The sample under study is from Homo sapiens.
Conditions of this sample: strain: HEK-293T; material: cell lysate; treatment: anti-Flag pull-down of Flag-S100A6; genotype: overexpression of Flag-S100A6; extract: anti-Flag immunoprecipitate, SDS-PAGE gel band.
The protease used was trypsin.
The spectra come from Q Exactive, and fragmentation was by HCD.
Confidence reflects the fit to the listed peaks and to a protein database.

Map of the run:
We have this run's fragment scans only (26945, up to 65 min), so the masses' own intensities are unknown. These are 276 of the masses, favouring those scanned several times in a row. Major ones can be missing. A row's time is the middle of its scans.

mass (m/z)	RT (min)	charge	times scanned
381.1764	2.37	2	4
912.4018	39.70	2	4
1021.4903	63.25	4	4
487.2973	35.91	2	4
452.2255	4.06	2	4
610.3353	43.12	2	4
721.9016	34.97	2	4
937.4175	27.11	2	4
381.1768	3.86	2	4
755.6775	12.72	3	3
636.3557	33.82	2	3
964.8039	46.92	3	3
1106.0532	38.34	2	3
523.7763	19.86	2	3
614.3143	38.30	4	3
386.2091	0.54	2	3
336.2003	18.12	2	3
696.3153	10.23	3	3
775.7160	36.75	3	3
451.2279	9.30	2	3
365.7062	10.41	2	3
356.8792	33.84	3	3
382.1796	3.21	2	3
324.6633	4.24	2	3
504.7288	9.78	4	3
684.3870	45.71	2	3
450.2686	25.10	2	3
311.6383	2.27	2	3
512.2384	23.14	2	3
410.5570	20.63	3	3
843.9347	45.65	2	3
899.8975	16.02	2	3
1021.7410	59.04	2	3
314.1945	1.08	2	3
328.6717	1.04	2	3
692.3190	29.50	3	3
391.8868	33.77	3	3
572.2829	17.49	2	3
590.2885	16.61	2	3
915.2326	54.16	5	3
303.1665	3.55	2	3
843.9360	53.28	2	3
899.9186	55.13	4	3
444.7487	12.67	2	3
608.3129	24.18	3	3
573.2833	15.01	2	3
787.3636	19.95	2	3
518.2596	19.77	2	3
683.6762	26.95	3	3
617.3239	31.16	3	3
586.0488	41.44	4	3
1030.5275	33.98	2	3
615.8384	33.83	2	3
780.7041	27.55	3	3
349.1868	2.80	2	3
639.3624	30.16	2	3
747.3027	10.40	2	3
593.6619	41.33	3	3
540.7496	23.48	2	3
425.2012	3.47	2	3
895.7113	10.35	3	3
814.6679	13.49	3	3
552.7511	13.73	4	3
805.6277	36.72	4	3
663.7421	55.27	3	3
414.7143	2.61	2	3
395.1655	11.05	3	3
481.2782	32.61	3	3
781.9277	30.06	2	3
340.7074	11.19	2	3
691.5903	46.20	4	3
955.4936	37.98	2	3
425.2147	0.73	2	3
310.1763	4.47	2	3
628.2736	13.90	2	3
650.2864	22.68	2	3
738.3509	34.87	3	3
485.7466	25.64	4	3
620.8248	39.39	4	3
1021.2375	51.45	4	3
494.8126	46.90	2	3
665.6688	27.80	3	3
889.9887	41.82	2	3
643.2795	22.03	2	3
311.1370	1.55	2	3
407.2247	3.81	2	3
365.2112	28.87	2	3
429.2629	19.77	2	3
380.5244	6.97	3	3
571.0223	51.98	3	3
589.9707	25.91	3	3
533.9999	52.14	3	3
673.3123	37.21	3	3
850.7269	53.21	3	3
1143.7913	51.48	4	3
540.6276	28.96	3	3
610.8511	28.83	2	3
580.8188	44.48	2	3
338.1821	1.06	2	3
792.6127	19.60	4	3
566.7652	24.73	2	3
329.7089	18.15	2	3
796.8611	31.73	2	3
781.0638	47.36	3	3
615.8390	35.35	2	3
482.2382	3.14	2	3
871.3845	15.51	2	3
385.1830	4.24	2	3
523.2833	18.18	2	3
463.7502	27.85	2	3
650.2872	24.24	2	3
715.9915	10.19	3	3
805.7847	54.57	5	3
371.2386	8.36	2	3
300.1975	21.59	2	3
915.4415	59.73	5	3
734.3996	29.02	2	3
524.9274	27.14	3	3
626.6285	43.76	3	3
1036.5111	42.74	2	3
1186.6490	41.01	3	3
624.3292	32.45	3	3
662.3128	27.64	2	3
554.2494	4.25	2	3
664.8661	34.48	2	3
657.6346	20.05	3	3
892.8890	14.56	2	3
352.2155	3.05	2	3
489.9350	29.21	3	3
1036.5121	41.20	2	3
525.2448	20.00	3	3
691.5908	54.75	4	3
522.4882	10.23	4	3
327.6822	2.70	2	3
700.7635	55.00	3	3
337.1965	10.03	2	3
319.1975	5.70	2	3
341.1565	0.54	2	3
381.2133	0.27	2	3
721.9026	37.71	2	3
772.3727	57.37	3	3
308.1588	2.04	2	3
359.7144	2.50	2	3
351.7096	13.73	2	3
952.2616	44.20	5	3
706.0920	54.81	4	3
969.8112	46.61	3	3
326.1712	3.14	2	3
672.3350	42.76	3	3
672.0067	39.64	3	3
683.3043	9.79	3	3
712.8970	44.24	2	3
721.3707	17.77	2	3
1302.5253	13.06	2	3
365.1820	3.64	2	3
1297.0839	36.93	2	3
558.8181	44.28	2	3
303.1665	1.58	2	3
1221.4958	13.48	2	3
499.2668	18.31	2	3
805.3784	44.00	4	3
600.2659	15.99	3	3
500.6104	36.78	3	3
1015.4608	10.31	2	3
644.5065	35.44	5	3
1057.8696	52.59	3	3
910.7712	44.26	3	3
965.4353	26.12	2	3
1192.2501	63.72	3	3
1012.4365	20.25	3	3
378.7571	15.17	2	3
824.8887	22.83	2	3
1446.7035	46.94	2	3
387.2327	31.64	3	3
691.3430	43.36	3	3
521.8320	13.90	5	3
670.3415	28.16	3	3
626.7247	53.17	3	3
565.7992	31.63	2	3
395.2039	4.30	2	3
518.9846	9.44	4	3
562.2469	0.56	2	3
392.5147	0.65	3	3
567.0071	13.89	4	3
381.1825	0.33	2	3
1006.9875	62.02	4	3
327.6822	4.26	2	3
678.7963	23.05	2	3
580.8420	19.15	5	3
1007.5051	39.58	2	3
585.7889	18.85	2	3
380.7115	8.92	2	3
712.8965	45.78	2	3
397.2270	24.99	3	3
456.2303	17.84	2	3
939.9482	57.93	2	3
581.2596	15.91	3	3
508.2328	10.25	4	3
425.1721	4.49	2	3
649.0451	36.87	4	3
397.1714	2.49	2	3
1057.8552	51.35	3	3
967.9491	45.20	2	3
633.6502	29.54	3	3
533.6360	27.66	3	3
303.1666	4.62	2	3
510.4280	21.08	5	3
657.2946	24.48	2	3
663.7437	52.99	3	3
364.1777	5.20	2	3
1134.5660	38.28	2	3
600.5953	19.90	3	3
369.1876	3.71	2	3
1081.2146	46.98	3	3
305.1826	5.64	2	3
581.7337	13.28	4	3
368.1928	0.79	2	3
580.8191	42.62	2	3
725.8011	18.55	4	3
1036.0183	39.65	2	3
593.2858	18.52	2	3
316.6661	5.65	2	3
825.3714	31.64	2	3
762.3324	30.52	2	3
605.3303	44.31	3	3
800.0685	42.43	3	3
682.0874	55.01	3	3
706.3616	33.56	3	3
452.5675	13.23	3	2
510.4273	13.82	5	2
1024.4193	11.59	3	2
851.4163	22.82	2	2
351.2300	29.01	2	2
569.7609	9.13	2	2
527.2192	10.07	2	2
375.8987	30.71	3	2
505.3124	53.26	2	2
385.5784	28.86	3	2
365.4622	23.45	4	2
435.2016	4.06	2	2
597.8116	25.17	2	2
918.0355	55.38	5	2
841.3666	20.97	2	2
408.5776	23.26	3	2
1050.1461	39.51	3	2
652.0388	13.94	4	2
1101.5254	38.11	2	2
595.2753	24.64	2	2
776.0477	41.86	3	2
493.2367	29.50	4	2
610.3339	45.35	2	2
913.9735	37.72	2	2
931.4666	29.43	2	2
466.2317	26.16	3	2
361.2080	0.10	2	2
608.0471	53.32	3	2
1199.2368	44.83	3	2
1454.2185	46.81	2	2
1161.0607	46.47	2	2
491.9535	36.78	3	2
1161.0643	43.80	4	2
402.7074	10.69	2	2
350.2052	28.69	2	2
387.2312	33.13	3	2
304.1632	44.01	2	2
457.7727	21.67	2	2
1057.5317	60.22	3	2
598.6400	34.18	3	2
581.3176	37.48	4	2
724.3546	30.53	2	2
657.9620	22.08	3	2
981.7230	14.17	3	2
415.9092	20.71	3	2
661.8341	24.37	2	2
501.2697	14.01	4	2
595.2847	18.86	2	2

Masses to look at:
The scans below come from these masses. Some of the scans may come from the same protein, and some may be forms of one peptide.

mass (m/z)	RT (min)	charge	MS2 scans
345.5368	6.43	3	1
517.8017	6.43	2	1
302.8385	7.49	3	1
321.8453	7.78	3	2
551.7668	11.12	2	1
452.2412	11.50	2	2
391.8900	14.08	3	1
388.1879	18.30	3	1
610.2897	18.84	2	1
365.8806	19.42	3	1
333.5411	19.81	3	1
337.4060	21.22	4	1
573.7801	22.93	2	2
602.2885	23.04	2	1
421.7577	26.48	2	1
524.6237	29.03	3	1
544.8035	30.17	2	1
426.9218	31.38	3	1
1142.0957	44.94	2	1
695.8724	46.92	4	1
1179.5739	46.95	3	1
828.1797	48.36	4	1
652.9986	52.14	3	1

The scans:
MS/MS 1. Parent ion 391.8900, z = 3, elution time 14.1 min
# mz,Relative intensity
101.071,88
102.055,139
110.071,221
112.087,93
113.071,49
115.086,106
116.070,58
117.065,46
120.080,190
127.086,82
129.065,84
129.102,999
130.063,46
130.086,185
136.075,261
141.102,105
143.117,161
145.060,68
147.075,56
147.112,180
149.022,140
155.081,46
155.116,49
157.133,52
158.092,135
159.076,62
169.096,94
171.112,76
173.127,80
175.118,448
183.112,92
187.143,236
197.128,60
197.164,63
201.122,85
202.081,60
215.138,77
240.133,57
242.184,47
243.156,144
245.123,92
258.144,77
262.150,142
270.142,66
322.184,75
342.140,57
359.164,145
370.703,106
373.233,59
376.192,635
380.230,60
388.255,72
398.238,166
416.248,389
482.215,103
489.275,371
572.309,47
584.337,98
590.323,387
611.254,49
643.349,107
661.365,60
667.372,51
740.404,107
Rank 1: KLSSPATLNSR (99%)
Assigned peaks:
imm R-NH3: 112.087
PA-CO internal: 141.102
y1-NH3: 158.092
PA internal: 169.096
LS-CO internal: 173.127
y1: 175.118
LS-H2O internal: 183.112
TL-CO internal: 187.143
TL-H2O internal: 197.128
LS internal: 201.122
NS internal: 202.081
TL internal: 215.138
b2: 242.184
y2-NH3: 245.123
y2: 262.150
PAT internal: 270.142
y3-NH3: 359.164
y7-H2O++: 370.703
y3: 376.192
a4: 388.255
b4-H2O: 398.238
b4: 416.248
y4: 489.275
y5-H2O: 572.309
b6: 584.337
y5: 590.323
y6-H2O: 643.349
y6: 661.365
b7-H2O: 667.372
y7-H2O: 740.404

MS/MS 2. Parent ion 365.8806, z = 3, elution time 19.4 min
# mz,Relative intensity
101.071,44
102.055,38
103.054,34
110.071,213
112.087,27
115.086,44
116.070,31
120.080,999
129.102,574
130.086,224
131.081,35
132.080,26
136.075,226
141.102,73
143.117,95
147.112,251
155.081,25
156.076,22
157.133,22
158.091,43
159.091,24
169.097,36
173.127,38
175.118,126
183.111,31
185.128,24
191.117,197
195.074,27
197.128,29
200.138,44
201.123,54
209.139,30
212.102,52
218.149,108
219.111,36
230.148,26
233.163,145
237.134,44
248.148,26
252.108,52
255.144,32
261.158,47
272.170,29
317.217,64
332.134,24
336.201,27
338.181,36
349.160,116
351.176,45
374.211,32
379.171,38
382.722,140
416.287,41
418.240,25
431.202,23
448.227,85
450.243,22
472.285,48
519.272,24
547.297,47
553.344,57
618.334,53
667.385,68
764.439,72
Rank 1: IFAPNHVVAK (99%)
Assigned peaks:
imm H: 110.071
imm F: 120.080
y1-H2O: 129.102
y1-NH3: 130.086
AP-CO internal: 141.102
y1: 147.112
AP internal: 169.097
FA-CO internal: 191.117
y2-H2O: 200.138
y2-NH3: 201.123
HV-CO internal: 209.139
PN internal: 212.102
y2: 218.149
FA internal: 219.111
a2: 233.163
HV internal: 237.134
NH internal: 252.108
b2: 261.158
y3: 317.217
HVV internal: 336.201
PNH internal: 349.160
NHV internal: 351.176
y7-NH3++: 374.211
y7++: 382.722
y4: 416.287
y8++: 418.240
PNHV internal: 448.227
NHVV internal: 450.243
PNHVV internal: 547.297
y5: 553.344
PNHVVA internal: 618.334
y6: 667.385
y7: 764.439

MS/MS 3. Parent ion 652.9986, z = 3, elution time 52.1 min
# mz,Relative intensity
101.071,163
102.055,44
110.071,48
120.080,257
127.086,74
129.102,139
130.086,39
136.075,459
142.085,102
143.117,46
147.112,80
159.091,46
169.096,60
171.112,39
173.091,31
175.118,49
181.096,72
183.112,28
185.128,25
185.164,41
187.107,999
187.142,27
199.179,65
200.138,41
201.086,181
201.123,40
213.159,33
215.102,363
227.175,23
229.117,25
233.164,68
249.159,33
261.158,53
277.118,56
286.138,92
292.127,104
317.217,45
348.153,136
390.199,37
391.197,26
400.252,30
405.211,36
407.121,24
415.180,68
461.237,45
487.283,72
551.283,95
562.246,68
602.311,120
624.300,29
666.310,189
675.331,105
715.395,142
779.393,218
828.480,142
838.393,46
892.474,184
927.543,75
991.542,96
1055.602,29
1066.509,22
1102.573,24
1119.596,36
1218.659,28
Rank 1: DVAEFLYQVLIDSM(ox)GLK (99%)
Assigned peaks:
imm Q: 101.071
imm E: 102.055
imm F: 120.080
y1-H2O: 129.102
y1-NH3: 130.086
imm Y: 136.075
VA-CO internal: 143.117
y1: 147.112
VA internal: 171.112
AE-CO internal: 173.091
VL-CO internal: 185.164
a2: 187.107
LI-CO internal: 199.179
AE internal: 201.086
ID-CO internal: 201.123
VL internal: 213.159
b2: 215.102
LI internal: 227.175
ID internal: 229.117
FL-CO internal: 233.164
FL internal: 261.158
EF internal: 277.118
b3: 286.138
YQ internal: 292.127
y3: 317.217
AEF internal: 348.153
y7++: 390.199
YQV internal: 391.197
y4-CH4SO: 400.252
LYQ internal: 405.211
DSM(ox)G internal: 407.121
b4: 415.180
AEFL internal: 461.237
y5-CH4SO: 487.283
y5: 551.283
b5: 562.246
y6-CH4SO: 602.311
y6: 666.310
b6: 675.331
y7-CH4SO: 715.395
y7: 779.393
y8-CH4SO: 828.480
b7: 838.393
y8: 892.474
y9-CH4SO: 927.543
y9: 991.542
y10-CH4SO: 1055.602
y10-NH3: 1102.573
y10: 1119.596
y11-CH4SO: 1218.659

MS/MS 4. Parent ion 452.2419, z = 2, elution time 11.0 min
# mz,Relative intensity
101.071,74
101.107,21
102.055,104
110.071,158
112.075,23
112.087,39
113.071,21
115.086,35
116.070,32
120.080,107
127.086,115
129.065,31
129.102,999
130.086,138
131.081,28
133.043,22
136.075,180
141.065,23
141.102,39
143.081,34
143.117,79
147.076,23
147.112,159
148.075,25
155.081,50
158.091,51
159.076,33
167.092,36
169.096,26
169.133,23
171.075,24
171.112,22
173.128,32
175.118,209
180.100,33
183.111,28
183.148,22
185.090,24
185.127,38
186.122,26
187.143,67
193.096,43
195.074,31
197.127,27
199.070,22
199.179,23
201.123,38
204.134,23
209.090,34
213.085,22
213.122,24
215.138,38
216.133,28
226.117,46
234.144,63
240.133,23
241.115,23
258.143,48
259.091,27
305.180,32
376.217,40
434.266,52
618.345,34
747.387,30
Rank 1: (cam)-VEEIAASK (90%)
Assigned peaks:
imm K: 101.107
imm E: 102.055
a1: 129.102
y1-NH3: 130.086
y1: 147.112
y4-NH3++: 180.100
y2-H2O: 216.133
y2: 234.144
a2: 258.143
y3: 305.180
y4: 376.217
y6: 618.345
y7: 747.387

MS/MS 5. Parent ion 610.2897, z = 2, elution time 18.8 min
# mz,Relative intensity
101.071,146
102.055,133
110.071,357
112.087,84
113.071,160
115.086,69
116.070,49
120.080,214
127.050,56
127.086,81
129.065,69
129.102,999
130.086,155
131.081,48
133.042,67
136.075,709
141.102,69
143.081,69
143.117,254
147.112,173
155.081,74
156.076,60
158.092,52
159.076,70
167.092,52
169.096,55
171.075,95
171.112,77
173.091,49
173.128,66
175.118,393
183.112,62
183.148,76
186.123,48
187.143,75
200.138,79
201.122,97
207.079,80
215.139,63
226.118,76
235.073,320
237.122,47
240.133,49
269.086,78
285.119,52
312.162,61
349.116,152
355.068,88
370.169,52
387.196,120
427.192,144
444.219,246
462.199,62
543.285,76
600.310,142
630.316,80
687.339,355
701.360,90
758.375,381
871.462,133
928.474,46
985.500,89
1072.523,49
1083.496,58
Rank 1: M(ox)SNLASGVPD(cam)R (75%); none of these (25%)
Assigned peaks:
imm R-NH3: 112.087
y1-NH3: 158.092
b2-CH4SO: 171.075
y1: 175.118
a2: 207.079
b2: 235.073
b3-CH4SO: 285.119
b3: 349.116
y3-NH3: 427.192
y3: 444.219
b4: 462.199
y4: 543.285
y5: 600.310
y6: 687.339
y7: 758.375
y8: 871.462
y9: 985.500
y10: 1072.523

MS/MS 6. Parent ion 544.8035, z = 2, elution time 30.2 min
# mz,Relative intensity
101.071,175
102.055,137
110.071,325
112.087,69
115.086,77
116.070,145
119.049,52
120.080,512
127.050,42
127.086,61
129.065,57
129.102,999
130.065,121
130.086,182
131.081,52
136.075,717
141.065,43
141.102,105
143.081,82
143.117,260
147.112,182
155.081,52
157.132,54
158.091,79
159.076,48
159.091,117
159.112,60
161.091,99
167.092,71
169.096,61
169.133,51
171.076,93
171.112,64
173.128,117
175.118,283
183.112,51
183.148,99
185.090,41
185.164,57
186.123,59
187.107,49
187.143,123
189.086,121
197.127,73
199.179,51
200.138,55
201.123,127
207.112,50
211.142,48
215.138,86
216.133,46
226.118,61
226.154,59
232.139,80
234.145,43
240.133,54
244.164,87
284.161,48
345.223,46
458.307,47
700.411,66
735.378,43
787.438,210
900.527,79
Rank 1: STLSNQLLGR (99%)
Assigned peaks:
imm Q: 101.071
imm R-NH3: 112.087
y1-NH3: 158.091
a2: 161.091
b2-H2O: 171.076
y1: 175.118
b2: 189.086
y2: 232.139
b3-H2O: 284.161
y3: 345.223
y4: 458.307
y6: 700.411
y7: 787.438
y8: 900.527

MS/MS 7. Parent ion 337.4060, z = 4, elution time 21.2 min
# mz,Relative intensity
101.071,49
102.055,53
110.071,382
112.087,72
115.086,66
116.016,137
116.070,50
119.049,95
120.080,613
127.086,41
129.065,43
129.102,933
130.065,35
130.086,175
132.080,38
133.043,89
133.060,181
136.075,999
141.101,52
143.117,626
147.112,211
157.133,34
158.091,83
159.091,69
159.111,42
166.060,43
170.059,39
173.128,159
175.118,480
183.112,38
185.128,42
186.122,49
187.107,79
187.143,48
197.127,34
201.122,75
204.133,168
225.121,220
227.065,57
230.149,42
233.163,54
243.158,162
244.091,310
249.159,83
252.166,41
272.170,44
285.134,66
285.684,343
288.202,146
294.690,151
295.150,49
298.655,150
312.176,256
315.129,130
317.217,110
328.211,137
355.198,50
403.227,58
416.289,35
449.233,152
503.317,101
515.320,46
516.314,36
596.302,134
Rank 1: DQAC(cam)YIFHHR (99%)
Assigned peaks:
imm Q: 101.071
imm H: 110.071
imm R-NH3: 112.087
imm F: 120.080
imm C(cam): 133.043
imm Y: 136.075
y1-NH3: 158.091
y1: 175.118
y3++: 225.121
b2-NH3: 227.065
b2: 244.091
FH internal: 285.134
y2-NH3: 295.150
y4++: 298.655
y2: 312.176
b3: 315.129
y5++: 355.198
y3: 449.233
y4: 596.302

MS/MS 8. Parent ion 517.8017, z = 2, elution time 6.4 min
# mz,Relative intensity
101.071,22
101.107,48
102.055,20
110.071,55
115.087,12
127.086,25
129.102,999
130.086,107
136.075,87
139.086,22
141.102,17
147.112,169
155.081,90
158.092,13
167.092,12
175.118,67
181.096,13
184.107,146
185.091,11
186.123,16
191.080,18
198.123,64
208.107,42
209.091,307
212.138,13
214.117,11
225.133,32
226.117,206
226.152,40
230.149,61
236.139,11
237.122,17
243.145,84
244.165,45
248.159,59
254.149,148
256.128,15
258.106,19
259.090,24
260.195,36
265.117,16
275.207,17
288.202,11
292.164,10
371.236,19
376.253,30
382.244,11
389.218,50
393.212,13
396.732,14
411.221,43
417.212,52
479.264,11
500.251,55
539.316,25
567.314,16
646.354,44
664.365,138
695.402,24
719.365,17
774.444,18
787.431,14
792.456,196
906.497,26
Rank 1: KNKPGVYTK (99%)
Assigned peaks:
a1: 101.107
y1-H2O: 129.102
y1-NH3: 130.086
imm Y: 136.075
y1: 147.112
b2-H2O: 225.133
b2-NH3: 226.117
y2-H2O: 230.149
b2: 243.145
y2: 248.159
PGV internal: 254.149
b3: 371.236
KPGV internal: 382.244
y3-H2O: 393.212
y7++: 396.732
y3: 411.221
PGVY internal: 417.212
y5: 567.314
y6-H2O: 646.354
y6: 664.365
y7-H2O: 774.444
b7: 787.431
y7: 792.456
y8: 906.497

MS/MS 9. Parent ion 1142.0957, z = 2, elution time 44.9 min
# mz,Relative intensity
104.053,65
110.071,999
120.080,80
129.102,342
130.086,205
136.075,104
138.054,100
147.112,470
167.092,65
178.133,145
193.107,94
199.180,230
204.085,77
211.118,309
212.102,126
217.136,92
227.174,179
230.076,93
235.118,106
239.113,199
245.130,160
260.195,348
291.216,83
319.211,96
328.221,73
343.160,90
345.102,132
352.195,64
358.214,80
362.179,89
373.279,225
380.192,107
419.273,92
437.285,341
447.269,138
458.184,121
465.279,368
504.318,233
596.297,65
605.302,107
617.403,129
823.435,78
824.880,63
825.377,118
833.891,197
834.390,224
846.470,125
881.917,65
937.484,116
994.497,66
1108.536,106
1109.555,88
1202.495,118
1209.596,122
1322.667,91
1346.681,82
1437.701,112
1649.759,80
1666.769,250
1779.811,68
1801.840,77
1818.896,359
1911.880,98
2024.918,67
Rank 1: IITHPNFNGNTLDNDIMLIK (99%)
Assigned peaks:
imm M: 104.053
imm H: 110.071
imm F: 120.080
y1-H2O: 129.102
y1-NH3: 130.086
y1: 147.112
a2: 199.180
TH-CO internal: 211.118
PN internal: 212.102
IM-CO internal: 217.136
b2: 227.174
DN internal: 230.076
HP internal: 235.118
TH internal: 239.113
IM internal: 245.130
y2: 260.195
b3: 328.221
LDN internal: 343.160
DND internal: 345.102
ITH internal: 352.195
IML internal: 358.214
y3: 373.279
a4: 437.285
b4-H2O: 447.269
LDND internal: 458.184
b4: 465.279
y4: 504.318
b11-H2O++: 596.297
b11++: 605.302
y5: 617.403
b7: 823.435
b15-H2O++: 824.880
b15-NH3++: 825.377
b15++: 833.891
b15++ iso1: 834.390
y7: 846.470
b16-NH3++: 881.917
b8: 937.484
b9: 994.497
b10: 1108.536
b11: 1209.596
b12: 1322.667
y12: 1346.681
b13: 1437.701
b15-NH3: 1649.759
b15: 1666.769
y16: 1818.896

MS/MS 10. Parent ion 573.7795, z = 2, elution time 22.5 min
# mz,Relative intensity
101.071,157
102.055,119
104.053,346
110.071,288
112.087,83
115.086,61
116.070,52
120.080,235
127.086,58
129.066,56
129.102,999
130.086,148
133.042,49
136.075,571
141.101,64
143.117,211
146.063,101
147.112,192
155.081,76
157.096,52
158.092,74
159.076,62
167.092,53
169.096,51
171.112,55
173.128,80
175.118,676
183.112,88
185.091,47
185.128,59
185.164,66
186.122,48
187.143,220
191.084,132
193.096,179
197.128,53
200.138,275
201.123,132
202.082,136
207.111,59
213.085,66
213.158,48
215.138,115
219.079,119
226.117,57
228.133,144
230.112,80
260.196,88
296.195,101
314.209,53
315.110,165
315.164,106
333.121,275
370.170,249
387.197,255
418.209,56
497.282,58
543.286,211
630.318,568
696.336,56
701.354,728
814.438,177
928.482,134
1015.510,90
Rank 1: MSNLASGVPDR (99%)
Assigned peaks:
imm M: 104.053
imm R-NH3: 112.087
GV-CO internal: 129.102
GV internal: 157.096
y1-NH3: 158.092
AS internal: 159.076
y1: 175.118
PD-CO internal: 185.091
LA internal: 185.128
a2: 191.084
VP internal: 197.128
NL-CO internal: 200.138
SN internal: 202.082
PD internal: 213.085
b2: 219.079
NL internal: 228.133
b3-H2O: 315.110
SNL internal: 315.164
b3: 333.121
y3-NH3: 370.170
y3: 387.197
y5: 543.286
y6: 630.318
y7: 701.354
y8: 814.438
y9: 928.482
y10: 1015.510

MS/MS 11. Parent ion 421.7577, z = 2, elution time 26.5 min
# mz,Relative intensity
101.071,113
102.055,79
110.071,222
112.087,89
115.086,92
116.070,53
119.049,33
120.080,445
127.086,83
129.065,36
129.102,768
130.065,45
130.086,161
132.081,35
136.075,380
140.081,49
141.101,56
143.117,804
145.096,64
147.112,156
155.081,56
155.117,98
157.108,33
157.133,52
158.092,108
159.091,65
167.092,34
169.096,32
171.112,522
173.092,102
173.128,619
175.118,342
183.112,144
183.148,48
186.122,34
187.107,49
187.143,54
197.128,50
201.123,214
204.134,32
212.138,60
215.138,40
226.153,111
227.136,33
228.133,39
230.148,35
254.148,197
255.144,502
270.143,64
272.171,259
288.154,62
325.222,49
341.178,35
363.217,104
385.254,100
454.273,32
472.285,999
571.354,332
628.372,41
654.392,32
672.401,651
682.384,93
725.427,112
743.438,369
Rank 1: VATVSLPR (99%)
Assigned peaks:
imm R-NH3: 112.087
a2: 143.117
AT-CO internal: 145.096
AT-H2O internal: 155.081
y1-H2O: 157.108
y1-NH3: 158.092
VS-H2O internal: 169.096
b2: 171.112
AT internal: 173.092
TV-CO internal: 173.128
y1: 175.118
TV-H2O internal: 183.112
VS internal: 187.107
TV internal: 201.123
y4-NH3++: 228.133
b3-H2O: 254.148
y2-NH3: 255.144
TVS-H2O internal: 270.143
y2: 272.171
TVS internal: 288.154
y7-H2O++: 363.217
y3: 385.254
y4-H2O: 454.273
y4: 472.285
y6-H2O: 654.392
y6: 672.401
y7-H2O: 725.427
y7: 743.438

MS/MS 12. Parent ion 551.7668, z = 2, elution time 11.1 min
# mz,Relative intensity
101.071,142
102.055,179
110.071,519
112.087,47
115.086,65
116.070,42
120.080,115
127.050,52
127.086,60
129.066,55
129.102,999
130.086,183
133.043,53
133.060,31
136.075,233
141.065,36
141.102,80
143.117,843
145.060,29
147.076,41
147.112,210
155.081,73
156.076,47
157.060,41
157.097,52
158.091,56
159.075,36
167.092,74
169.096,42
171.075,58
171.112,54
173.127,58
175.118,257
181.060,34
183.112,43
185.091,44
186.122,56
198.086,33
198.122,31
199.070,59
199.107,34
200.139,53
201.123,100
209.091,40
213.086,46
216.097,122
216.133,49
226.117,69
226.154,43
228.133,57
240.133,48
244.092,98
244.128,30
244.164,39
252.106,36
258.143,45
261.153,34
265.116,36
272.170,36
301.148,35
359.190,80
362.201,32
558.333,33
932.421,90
Rank 1: (cam)-LGNDFHTNK (55%); none of these (45%)
Assigned peaks:
imm H: 110.071
imm F: 120.080
y1-H2O: 129.102
y1-NH3: 130.086
a1: 143.117
y1: 147.112
b1: 171.112
a2: 200.139
b2: 228.133
y2-NH3: 244.128
y2: 261.153
y3: 362.201
y8: 932.421

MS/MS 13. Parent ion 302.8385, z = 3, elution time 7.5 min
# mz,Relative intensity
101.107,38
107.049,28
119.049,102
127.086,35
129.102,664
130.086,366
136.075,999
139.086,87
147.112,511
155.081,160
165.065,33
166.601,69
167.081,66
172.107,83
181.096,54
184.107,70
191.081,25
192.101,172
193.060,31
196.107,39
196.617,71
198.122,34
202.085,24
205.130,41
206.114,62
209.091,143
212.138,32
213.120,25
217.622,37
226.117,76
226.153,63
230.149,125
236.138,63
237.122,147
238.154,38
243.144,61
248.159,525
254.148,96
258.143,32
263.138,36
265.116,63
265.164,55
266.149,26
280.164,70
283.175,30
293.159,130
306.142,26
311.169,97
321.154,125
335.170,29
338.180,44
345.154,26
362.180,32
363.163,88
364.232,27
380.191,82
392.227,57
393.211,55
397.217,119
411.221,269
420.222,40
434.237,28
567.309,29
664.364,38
Against scan 8, the neutral mass is about 128.10 Da lighter. The peaks in common include that scan's y1, y2, y3, y5 and y6. Shifted by that mass: scan 8's b3 to 243.144 (b2 here).
Rank 1: NKPGVYTK (99%)
Assigned peaks:
imm K: 101.107
PG-CO internal: 127.086
y1-H2O: 129.102
y1-NH3: 130.086
imm Y: 136.075
y1: 147.112
PG internal: 155.081
y3++: 206.114
b2-NH3: 226.117
KP internal: 226.153
y2-H2O: 230.149
YT-CO internal: 237.122
b2: 243.144
y2: 248.159
PGV internal: 254.148
VY internal: 263.138
YT internal: 265.116
KPG internal: 283.175
b4-NH3: 380.191
y3-H2O: 393.211
b4: 397.217
y3: 411.221
y5: 567.309
y6: 664.364

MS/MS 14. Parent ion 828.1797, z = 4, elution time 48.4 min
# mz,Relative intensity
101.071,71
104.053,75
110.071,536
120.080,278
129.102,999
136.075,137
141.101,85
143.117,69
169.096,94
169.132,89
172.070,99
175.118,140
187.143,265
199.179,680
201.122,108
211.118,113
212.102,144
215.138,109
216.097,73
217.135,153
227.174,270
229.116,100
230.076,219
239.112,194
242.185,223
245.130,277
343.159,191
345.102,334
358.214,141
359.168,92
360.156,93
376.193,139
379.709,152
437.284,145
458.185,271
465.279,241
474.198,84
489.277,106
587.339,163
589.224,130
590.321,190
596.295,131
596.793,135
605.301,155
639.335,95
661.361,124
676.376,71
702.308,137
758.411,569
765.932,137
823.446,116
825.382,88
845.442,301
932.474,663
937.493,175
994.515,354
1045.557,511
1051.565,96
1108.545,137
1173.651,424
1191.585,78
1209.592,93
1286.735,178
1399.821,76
Against scan 9, the neutral mass is about 1026.51 Da heavier. The peaks in common include that scan's b2, b4, b7, b10, b11 and b11++. Shifted by that mass: scan 9's y1 to 1173.651 (y11 here), y2 to 1286.735 (y12 here), y3 to 1399.821 (y13 here).
Rank 1: IITHPNFNGNTLDNDIMLIKLSSPATLNSR (99%)
Assigned peaks:
imm M: 104.053
imm H: 110.071
imm F: 120.080
PA-CO internal: 141.101
PA internal: 169.096
NG internal: 172.070
y1: 175.118
IT-CO internal: 187.143
a2: 199.179
LS internal: 201.122
TH-CO internal: 211.118
PN internal: 212.102
IT internal: 215.138
NT internal: 216.097
IM-CO internal: 217.135
b2: 227.174
LD internal: 229.116
DN internal: 230.076
TH internal: 239.112
IK internal: 242.185
IM internal: 245.130
LDN internal: 343.159
DND internal: 345.102
IML internal: 358.214
y3-NH3: 359.168
DIM internal: 360.156
y3: 376.193
y7++: 379.709
a4: 437.284
LDND internal: 458.185
b4: 465.279
NDIM internal: 474.198
y4: 489.277
y5: 590.321
b11-H2O++: 596.295
b11-NH3++: 596.793
b11++: 605.301
y6: 661.361
b6: 676.376
y7: 758.411
y14++: 765.932
b7: 823.446
b15-NH3++: 825.382
y8: 845.442
y9: 932.474
y10: 1045.557
b10: 1108.545
y11: 1173.651
b11-H2O: 1191.585
b11: 1209.592
y12: 1286.735
y13: 1399.821

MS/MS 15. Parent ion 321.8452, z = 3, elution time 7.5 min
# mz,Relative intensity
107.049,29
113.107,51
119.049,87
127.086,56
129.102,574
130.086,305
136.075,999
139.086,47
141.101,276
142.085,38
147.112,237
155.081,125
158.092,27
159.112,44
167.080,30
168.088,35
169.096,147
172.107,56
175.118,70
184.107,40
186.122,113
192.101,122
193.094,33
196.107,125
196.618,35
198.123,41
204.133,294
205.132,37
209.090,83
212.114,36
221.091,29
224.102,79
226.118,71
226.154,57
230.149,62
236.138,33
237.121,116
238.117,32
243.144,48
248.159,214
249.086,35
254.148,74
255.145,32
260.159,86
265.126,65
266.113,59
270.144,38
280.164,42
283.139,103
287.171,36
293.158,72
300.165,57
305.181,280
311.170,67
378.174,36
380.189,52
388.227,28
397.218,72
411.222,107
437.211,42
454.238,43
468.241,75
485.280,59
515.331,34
Relative to scan 13, the neutral mass is about 57.02 Da heavier. The peaks in common include scan 13's y1, y2 and y3. Shifted by that mass: that scan's b2 to 300.165, b4 to 454.238.
Rank 1: (cam)-NKPGVYTK (65%); NK(cam)PGVYTK (5%); none of these (30%)
Assigned peaks (first sequence):
y1-H2O: 129.102
y1-NH3: 130.086
imm Y: 136.075
y1: 147.112
y2-H2O: 230.149
y2: 248.159
PGV internal: 254.148
b2-NH3: 283.139
b2: 300.165
b3-NH3: 380.189
b3: 397.218
y3: 411.222
b4-NH3: 437.211
b4: 454.238

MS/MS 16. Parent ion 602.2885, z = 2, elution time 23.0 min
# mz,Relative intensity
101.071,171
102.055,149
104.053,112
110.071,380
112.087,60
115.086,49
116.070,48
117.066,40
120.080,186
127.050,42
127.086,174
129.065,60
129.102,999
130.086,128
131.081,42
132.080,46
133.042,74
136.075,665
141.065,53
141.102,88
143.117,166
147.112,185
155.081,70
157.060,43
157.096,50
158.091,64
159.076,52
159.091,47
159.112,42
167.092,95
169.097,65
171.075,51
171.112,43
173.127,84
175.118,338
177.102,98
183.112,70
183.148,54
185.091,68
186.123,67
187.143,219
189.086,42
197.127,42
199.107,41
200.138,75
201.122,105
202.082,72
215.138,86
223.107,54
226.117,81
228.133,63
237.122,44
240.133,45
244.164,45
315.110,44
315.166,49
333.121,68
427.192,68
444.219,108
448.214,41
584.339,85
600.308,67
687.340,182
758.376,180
Compared with scan 10, the neutral mass is about 57.02 Da heavier. Recurring here: scan 10's b3 and y1. Shifted by that mass: scan 10's y3 to 444.219, y5 to 600.308, y6 to 687.340, y7 to 758.376.
Rank 1: MSNLASGVPD(cam)R (75%); none of these (25%)
Assigned peaks:
imm M: 104.053
imm R-NH3: 112.087
y1-NH3: 158.091
y1: 175.118
b3-H2O: 315.110
b3: 333.121
y3-NH3: 427.192
y3: 444.219
y5: 600.308
y6: 687.340
y7: 758.376

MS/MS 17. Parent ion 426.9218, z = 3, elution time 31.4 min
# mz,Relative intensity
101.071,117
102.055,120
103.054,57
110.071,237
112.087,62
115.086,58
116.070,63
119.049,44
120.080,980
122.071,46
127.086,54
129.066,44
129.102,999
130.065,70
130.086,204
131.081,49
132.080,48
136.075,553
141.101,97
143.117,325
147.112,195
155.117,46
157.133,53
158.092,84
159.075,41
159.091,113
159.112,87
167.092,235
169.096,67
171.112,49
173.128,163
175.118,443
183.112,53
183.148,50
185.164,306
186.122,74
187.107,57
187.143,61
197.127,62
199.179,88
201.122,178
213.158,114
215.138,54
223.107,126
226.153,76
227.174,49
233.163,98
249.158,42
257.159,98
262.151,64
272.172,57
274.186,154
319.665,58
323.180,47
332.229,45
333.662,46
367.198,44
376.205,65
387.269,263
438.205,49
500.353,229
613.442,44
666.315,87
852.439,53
Rank 1: (cam)-HKDIDILIVR (50%); H(cam)KDIDILIVR (20%); HK(cam)DIDILIVR (5%); none of these (25%)
Assigned peaks (first sequence):
imm H: 110.071
imm R-NH3: 112.087
y1-NH3: 158.092
a1: 167.092
y1: 175.118
y2-NH3: 257.159
y2: 274.186
b2: 323.180
b5++: 333.662
y3: 387.269
b3: 438.205
y4: 500.353
y5: 613.442
b5: 666.315

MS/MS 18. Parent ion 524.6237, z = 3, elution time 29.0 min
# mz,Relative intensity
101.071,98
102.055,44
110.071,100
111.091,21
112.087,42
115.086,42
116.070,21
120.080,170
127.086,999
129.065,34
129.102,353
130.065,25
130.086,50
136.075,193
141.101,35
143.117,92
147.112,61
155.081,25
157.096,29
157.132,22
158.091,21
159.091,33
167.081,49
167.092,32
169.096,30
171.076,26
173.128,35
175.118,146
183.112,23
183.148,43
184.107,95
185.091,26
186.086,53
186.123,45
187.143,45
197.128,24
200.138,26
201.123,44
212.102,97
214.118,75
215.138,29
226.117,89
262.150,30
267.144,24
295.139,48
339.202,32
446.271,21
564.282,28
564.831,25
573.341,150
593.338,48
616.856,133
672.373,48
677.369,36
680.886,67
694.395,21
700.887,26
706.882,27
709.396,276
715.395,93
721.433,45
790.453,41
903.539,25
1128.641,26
Rank 1: N(deam)QLSPQLLRC(cam)LTK (45%); NQ(deam)LSPQLLRC(cam)LTK (10%); NQLSPQLLRC(cam)LTK via the M+1 peak (5%); none of these (40%)
Assigned peaks (first sequence):
imm Q: 101.071
imm R-NH3: 112.087
y2-NH3++: 116.070
y1-H2O: 129.102
y1-NH3: 130.086
y1: 147.112
y9++: 564.831
y5: 677.369
y6: 790.453
y7: 903.539
y9: 1128.641

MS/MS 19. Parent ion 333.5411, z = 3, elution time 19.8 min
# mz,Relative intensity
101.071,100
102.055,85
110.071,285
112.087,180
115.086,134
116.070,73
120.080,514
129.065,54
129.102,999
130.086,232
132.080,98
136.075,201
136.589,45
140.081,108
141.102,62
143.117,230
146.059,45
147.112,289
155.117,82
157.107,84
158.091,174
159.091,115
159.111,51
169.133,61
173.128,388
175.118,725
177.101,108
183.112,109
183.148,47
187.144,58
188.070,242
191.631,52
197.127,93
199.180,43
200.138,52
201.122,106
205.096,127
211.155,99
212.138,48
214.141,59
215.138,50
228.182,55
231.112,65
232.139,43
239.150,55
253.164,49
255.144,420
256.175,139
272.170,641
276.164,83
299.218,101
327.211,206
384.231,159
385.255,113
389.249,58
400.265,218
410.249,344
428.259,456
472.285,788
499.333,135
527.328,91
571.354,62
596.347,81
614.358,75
Relative to scan 11, this peptide measures about 156.10 Da heavier. Recurring here: scan 11's y1, y2, y3 and y4. Moved by the same mass: that scan's b2 to 327.211 (b3 here).
Rank 1: RVATVSLPR (99%)
Assigned peaks:
imm R-NH3: 112.087
b2-NH3++: 120.080
y2++: 136.589
y1-H2O: 157.107
y1-NH3: 158.091
TV-CO internal: 173.128
y1: 175.118
TV-H2O internal: 183.112
TV internal: 201.122
a2: 228.182
b2-NH3: 239.150
y2-NH3: 255.144
b2: 256.175
y2: 272.170
a3: 299.218
b3: 327.211
y3: 385.255
a4: 400.265
b4-H2O: 410.249
b4: 428.259
y4: 472.285
a5: 499.333
b5: 527.328
y5: 571.354
b6-H2O: 596.347
b6: 614.358

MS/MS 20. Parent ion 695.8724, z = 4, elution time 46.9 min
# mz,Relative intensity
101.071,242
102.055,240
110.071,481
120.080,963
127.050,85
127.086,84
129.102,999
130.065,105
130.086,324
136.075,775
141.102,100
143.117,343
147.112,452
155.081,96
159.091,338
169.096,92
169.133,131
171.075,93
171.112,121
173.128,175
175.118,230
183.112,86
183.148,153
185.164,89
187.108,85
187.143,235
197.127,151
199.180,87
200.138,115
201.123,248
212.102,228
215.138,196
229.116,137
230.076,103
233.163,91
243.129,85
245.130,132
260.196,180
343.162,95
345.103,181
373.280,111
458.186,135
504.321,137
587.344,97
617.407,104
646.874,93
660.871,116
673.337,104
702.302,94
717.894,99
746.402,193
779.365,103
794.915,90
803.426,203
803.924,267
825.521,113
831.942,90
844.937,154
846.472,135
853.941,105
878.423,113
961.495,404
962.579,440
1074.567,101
Relative to scan 9, the neutral mass is about 497.28 Da heavier. Shared peaks include scan 9's y1, y2, y3, y4, y5 and y7. Shifted by that mass, divided by the ion's charge: that scan's b3 to 825.521 (b8 here), b4 to 962.579 (b9 here), b11++ to 853.941 (b16++ here).
Rank 1: INAAKIITHPNFNGNTLDNDIMLIK (99%)
Assigned peaks:
imm H: 110.071
imm F: 120.080
y1-H2O: 129.102
y1-NH3: 130.086
y1: 147.112
y3++: 187.143
IT-H2O internal: 197.127
a2: 200.138
LD-CO internal: 201.123
PN internal: 212.102
IT internal: 215.138
LD internal: 229.116
DN internal: 230.076
IM internal: 245.130
y2: 260.196
LDN internal: 343.162
DND internal: 345.103
y3: 373.280
LDND internal: 458.186
y4: 504.321
b11++: 587.344
y5: 617.407
b12++: 660.871
b13++: 717.894
b14++: 746.402
b15-NH3++: 794.915
b15++: 803.426
b15++ iso1: 803.924
b8: 825.521
b16-H2O++: 844.937
y7: 846.472
b16++: 853.941
y8: 961.495
b9: 962.579
y9: 1074.567

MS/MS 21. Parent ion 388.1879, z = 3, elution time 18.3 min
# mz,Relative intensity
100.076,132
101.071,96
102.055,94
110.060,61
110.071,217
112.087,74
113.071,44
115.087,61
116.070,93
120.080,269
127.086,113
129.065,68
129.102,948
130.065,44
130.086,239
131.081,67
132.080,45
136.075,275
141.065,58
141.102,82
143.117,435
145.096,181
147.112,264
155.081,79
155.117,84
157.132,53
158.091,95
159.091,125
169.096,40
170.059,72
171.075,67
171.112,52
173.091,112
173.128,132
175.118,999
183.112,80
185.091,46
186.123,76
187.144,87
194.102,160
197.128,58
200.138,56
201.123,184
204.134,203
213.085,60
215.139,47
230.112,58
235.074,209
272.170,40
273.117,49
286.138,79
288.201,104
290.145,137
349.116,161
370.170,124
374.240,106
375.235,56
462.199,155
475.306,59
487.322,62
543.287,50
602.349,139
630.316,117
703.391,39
Against scan 10, the neutral mass is about 16.00 Da heavier. The peaks in common include scan 10's y1, y5 and y6. Moved by the same mass: scan 10's b2 to 235.074, b3 to 349.116.
Rank 1: M(ox)SNLASGVPDR (99%)
Assigned peaks:
imm R-NH3: 112.087
y1-NH3: 158.091
b2-CH4SO: 171.075
y1: 175.118
y3++: 194.102
b2: 235.074
y2-NH3: 273.117
y2: 290.145
b3: 349.116
y3-NH3: 370.170
b4: 462.199
y5: 543.287
y6: 630.316

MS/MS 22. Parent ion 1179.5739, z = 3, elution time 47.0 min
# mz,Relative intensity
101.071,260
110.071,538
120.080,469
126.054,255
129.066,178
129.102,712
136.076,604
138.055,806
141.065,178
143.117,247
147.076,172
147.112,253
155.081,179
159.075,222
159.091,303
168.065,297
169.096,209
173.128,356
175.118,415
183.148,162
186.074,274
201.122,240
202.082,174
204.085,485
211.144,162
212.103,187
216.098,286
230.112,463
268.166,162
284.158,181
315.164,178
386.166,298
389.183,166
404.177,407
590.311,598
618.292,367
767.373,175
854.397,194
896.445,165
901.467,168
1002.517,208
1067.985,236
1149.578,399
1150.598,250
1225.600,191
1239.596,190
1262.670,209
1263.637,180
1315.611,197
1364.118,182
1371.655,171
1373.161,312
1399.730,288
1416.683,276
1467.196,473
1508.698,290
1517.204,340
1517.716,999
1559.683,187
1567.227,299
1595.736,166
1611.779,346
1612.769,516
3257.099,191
Rank 1: SSTGAVTTSN(deam)YANWVQEKPDHLFTGLIGGTNNR (25%); SSTGAVTTSNYAN(deam)WVQEKPDHLFTGLIGGTNNR (20%); SSTGAVTTSNYANWVQ(deam)EKPDHLFTGLIGGTNNR (10%); none of these (45%)
Assigned peaks (first sequence):
imm Q: 101.071
imm H: 110.071
imm F: 120.080
imm Y: 136.076
a2: 147.076
imm W: 159.091
y1: 175.118
TGA-H2O internal: 212.103
GGT internal: 216.098
TGA internal: 230.112
b5-H2O: 386.166
b5: 404.177
y6: 618.292
y9: 901.467
y10: 1002.517
y11: 1149.578
y22-NH3++: 1225.600
y12: 1262.670
y24++: 1373.161
y13: 1399.730
y25++: 1416.683
y26++: 1467.196
b29-NH3++: 1508.698
b29++: 1517.204
y27++: 1517.716
y28++: 1567.227
y15: 1611.779
y15 iso1: 1612.769

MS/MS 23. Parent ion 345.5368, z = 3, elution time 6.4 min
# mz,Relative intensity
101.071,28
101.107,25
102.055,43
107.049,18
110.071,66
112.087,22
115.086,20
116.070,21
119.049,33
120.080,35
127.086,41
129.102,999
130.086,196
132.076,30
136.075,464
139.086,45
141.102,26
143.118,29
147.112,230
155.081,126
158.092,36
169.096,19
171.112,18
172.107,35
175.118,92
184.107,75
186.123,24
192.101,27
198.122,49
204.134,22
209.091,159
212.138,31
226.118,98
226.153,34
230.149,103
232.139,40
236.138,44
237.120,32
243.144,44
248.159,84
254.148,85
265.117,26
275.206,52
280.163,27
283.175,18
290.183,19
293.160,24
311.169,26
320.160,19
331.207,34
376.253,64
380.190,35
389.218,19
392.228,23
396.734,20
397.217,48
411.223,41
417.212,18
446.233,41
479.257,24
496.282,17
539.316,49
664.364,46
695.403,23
Same neutral mass as scan 8, in a different charge state and at about the same time. The peaks in common include scan 8's b2, y1, y2, y3, y6 and y7++.
Rank 1: KNKPGVYTK (98%)
Assigned peaks:
a1: 101.107
y2-NH3++: 116.070
y1-H2O: 129.102
y1-NH3: 130.086
imm Y: 136.075
y1: 147.112
b3++: 186.123
b2-NH3: 226.118
y2-H2O: 230.149
b2: 243.144
y2: 248.159
PGV internal: 254.148
KPG internal: 283.175
GVY internal: 320.160
y7++: 396.734
NKPG internal: 397.217
y3: 411.223
PGVY internal: 417.212
y6: 664.364

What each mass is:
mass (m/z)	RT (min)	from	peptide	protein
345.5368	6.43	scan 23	KNKPGVYTK	Trypsin (P00761) of Sus scrofa, a contaminant
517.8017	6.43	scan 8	KNKPGVYTK	Trypsin (P00761) of Sus scrofa, a contaminant
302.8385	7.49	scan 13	NKPGVYTK	Trypsin (P00761) of Sus scrofa (or a close relative), a contaminant
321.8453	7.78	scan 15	(cam)-NKPGVYTK (uncertain)	Trypsin (P00761) of Sus scrofa (or a close relative), a contaminant, if the peptide is right
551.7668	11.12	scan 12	(cam)-LGNDFHTNK (uncertain)	RPS17, if the peptide is right
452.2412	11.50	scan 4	(cam)-VEEIAASK	RPL18A
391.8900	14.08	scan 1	KLSSPATLNSR	Trypsin (P00761) of Sus scrofa, a contaminant
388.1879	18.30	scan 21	M(ox)SNLASGVPDR	-
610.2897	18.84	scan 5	M(ox)SNLASGVPD(cam)R (uncertain)	-
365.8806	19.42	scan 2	IFAPNHVVAK	RPL18A
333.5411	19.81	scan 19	RVATVSLPR	Trypsin (P00761) of Sus scrofa, a contaminant
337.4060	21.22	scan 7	DQAC(cam)YIFHHR	MRPL37
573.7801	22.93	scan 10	MSNLASGVPDR	-
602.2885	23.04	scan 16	MSNLASGVPD(cam)R (uncertain)	-
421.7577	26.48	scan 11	VATVSLPR	Trypsin (P00761) of Sus scrofa, a contaminant
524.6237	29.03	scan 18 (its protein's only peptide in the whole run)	N(deam)QLSPQLLRC(cam)LTK (only a guess)	ERAL1, if the peptide is right (rests on one peptide)
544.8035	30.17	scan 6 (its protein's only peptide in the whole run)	STLSNQLLGR	ERAL1 (rests on one peptide)
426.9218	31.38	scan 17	(cam)-HKDIDILIVR (uncertain)	IDH3G, if the peptide is right
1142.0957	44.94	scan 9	IITHPNFNGNTLDNDIMLIK	Trypsin (P00761) of Sus scrofa, a contaminant
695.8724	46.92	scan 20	INAAKIITHPNFNGNTLDNDIMLIK	Trypsin (P00761) of Sus scrofa, a contaminant
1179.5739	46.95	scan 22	SSTGAVTTSN(deam)YANWVQEKPDHLFTGLIGGTNNR (only a guess)	-
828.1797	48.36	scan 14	IITHPNFNGNTLDNDIMLIKLSSPATLNSR	Trypsin (P00761) of Sus scrofa, a contaminant
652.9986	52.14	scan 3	DVAEFLYQVLIDSM(ox)GLK	SRPRB

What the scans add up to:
- Scans 1, 8, 9, 11, 13, 14, 19, 20 and 23: 8 peptides of Trypsin (P00761, Sus scrofa), a common contaminant. These scans cover residues 73-115 and 208-216 of its 231 residues. 1 of the peptides could also come from a close relative. Scan 15 may belong here too.
- Scans 2 and 4: 2 peptides of Large ribosomal subunit protein eL20 (RPL18A, Q02543). These scans cover residues 32-41 and 129-136 of its 176 residues.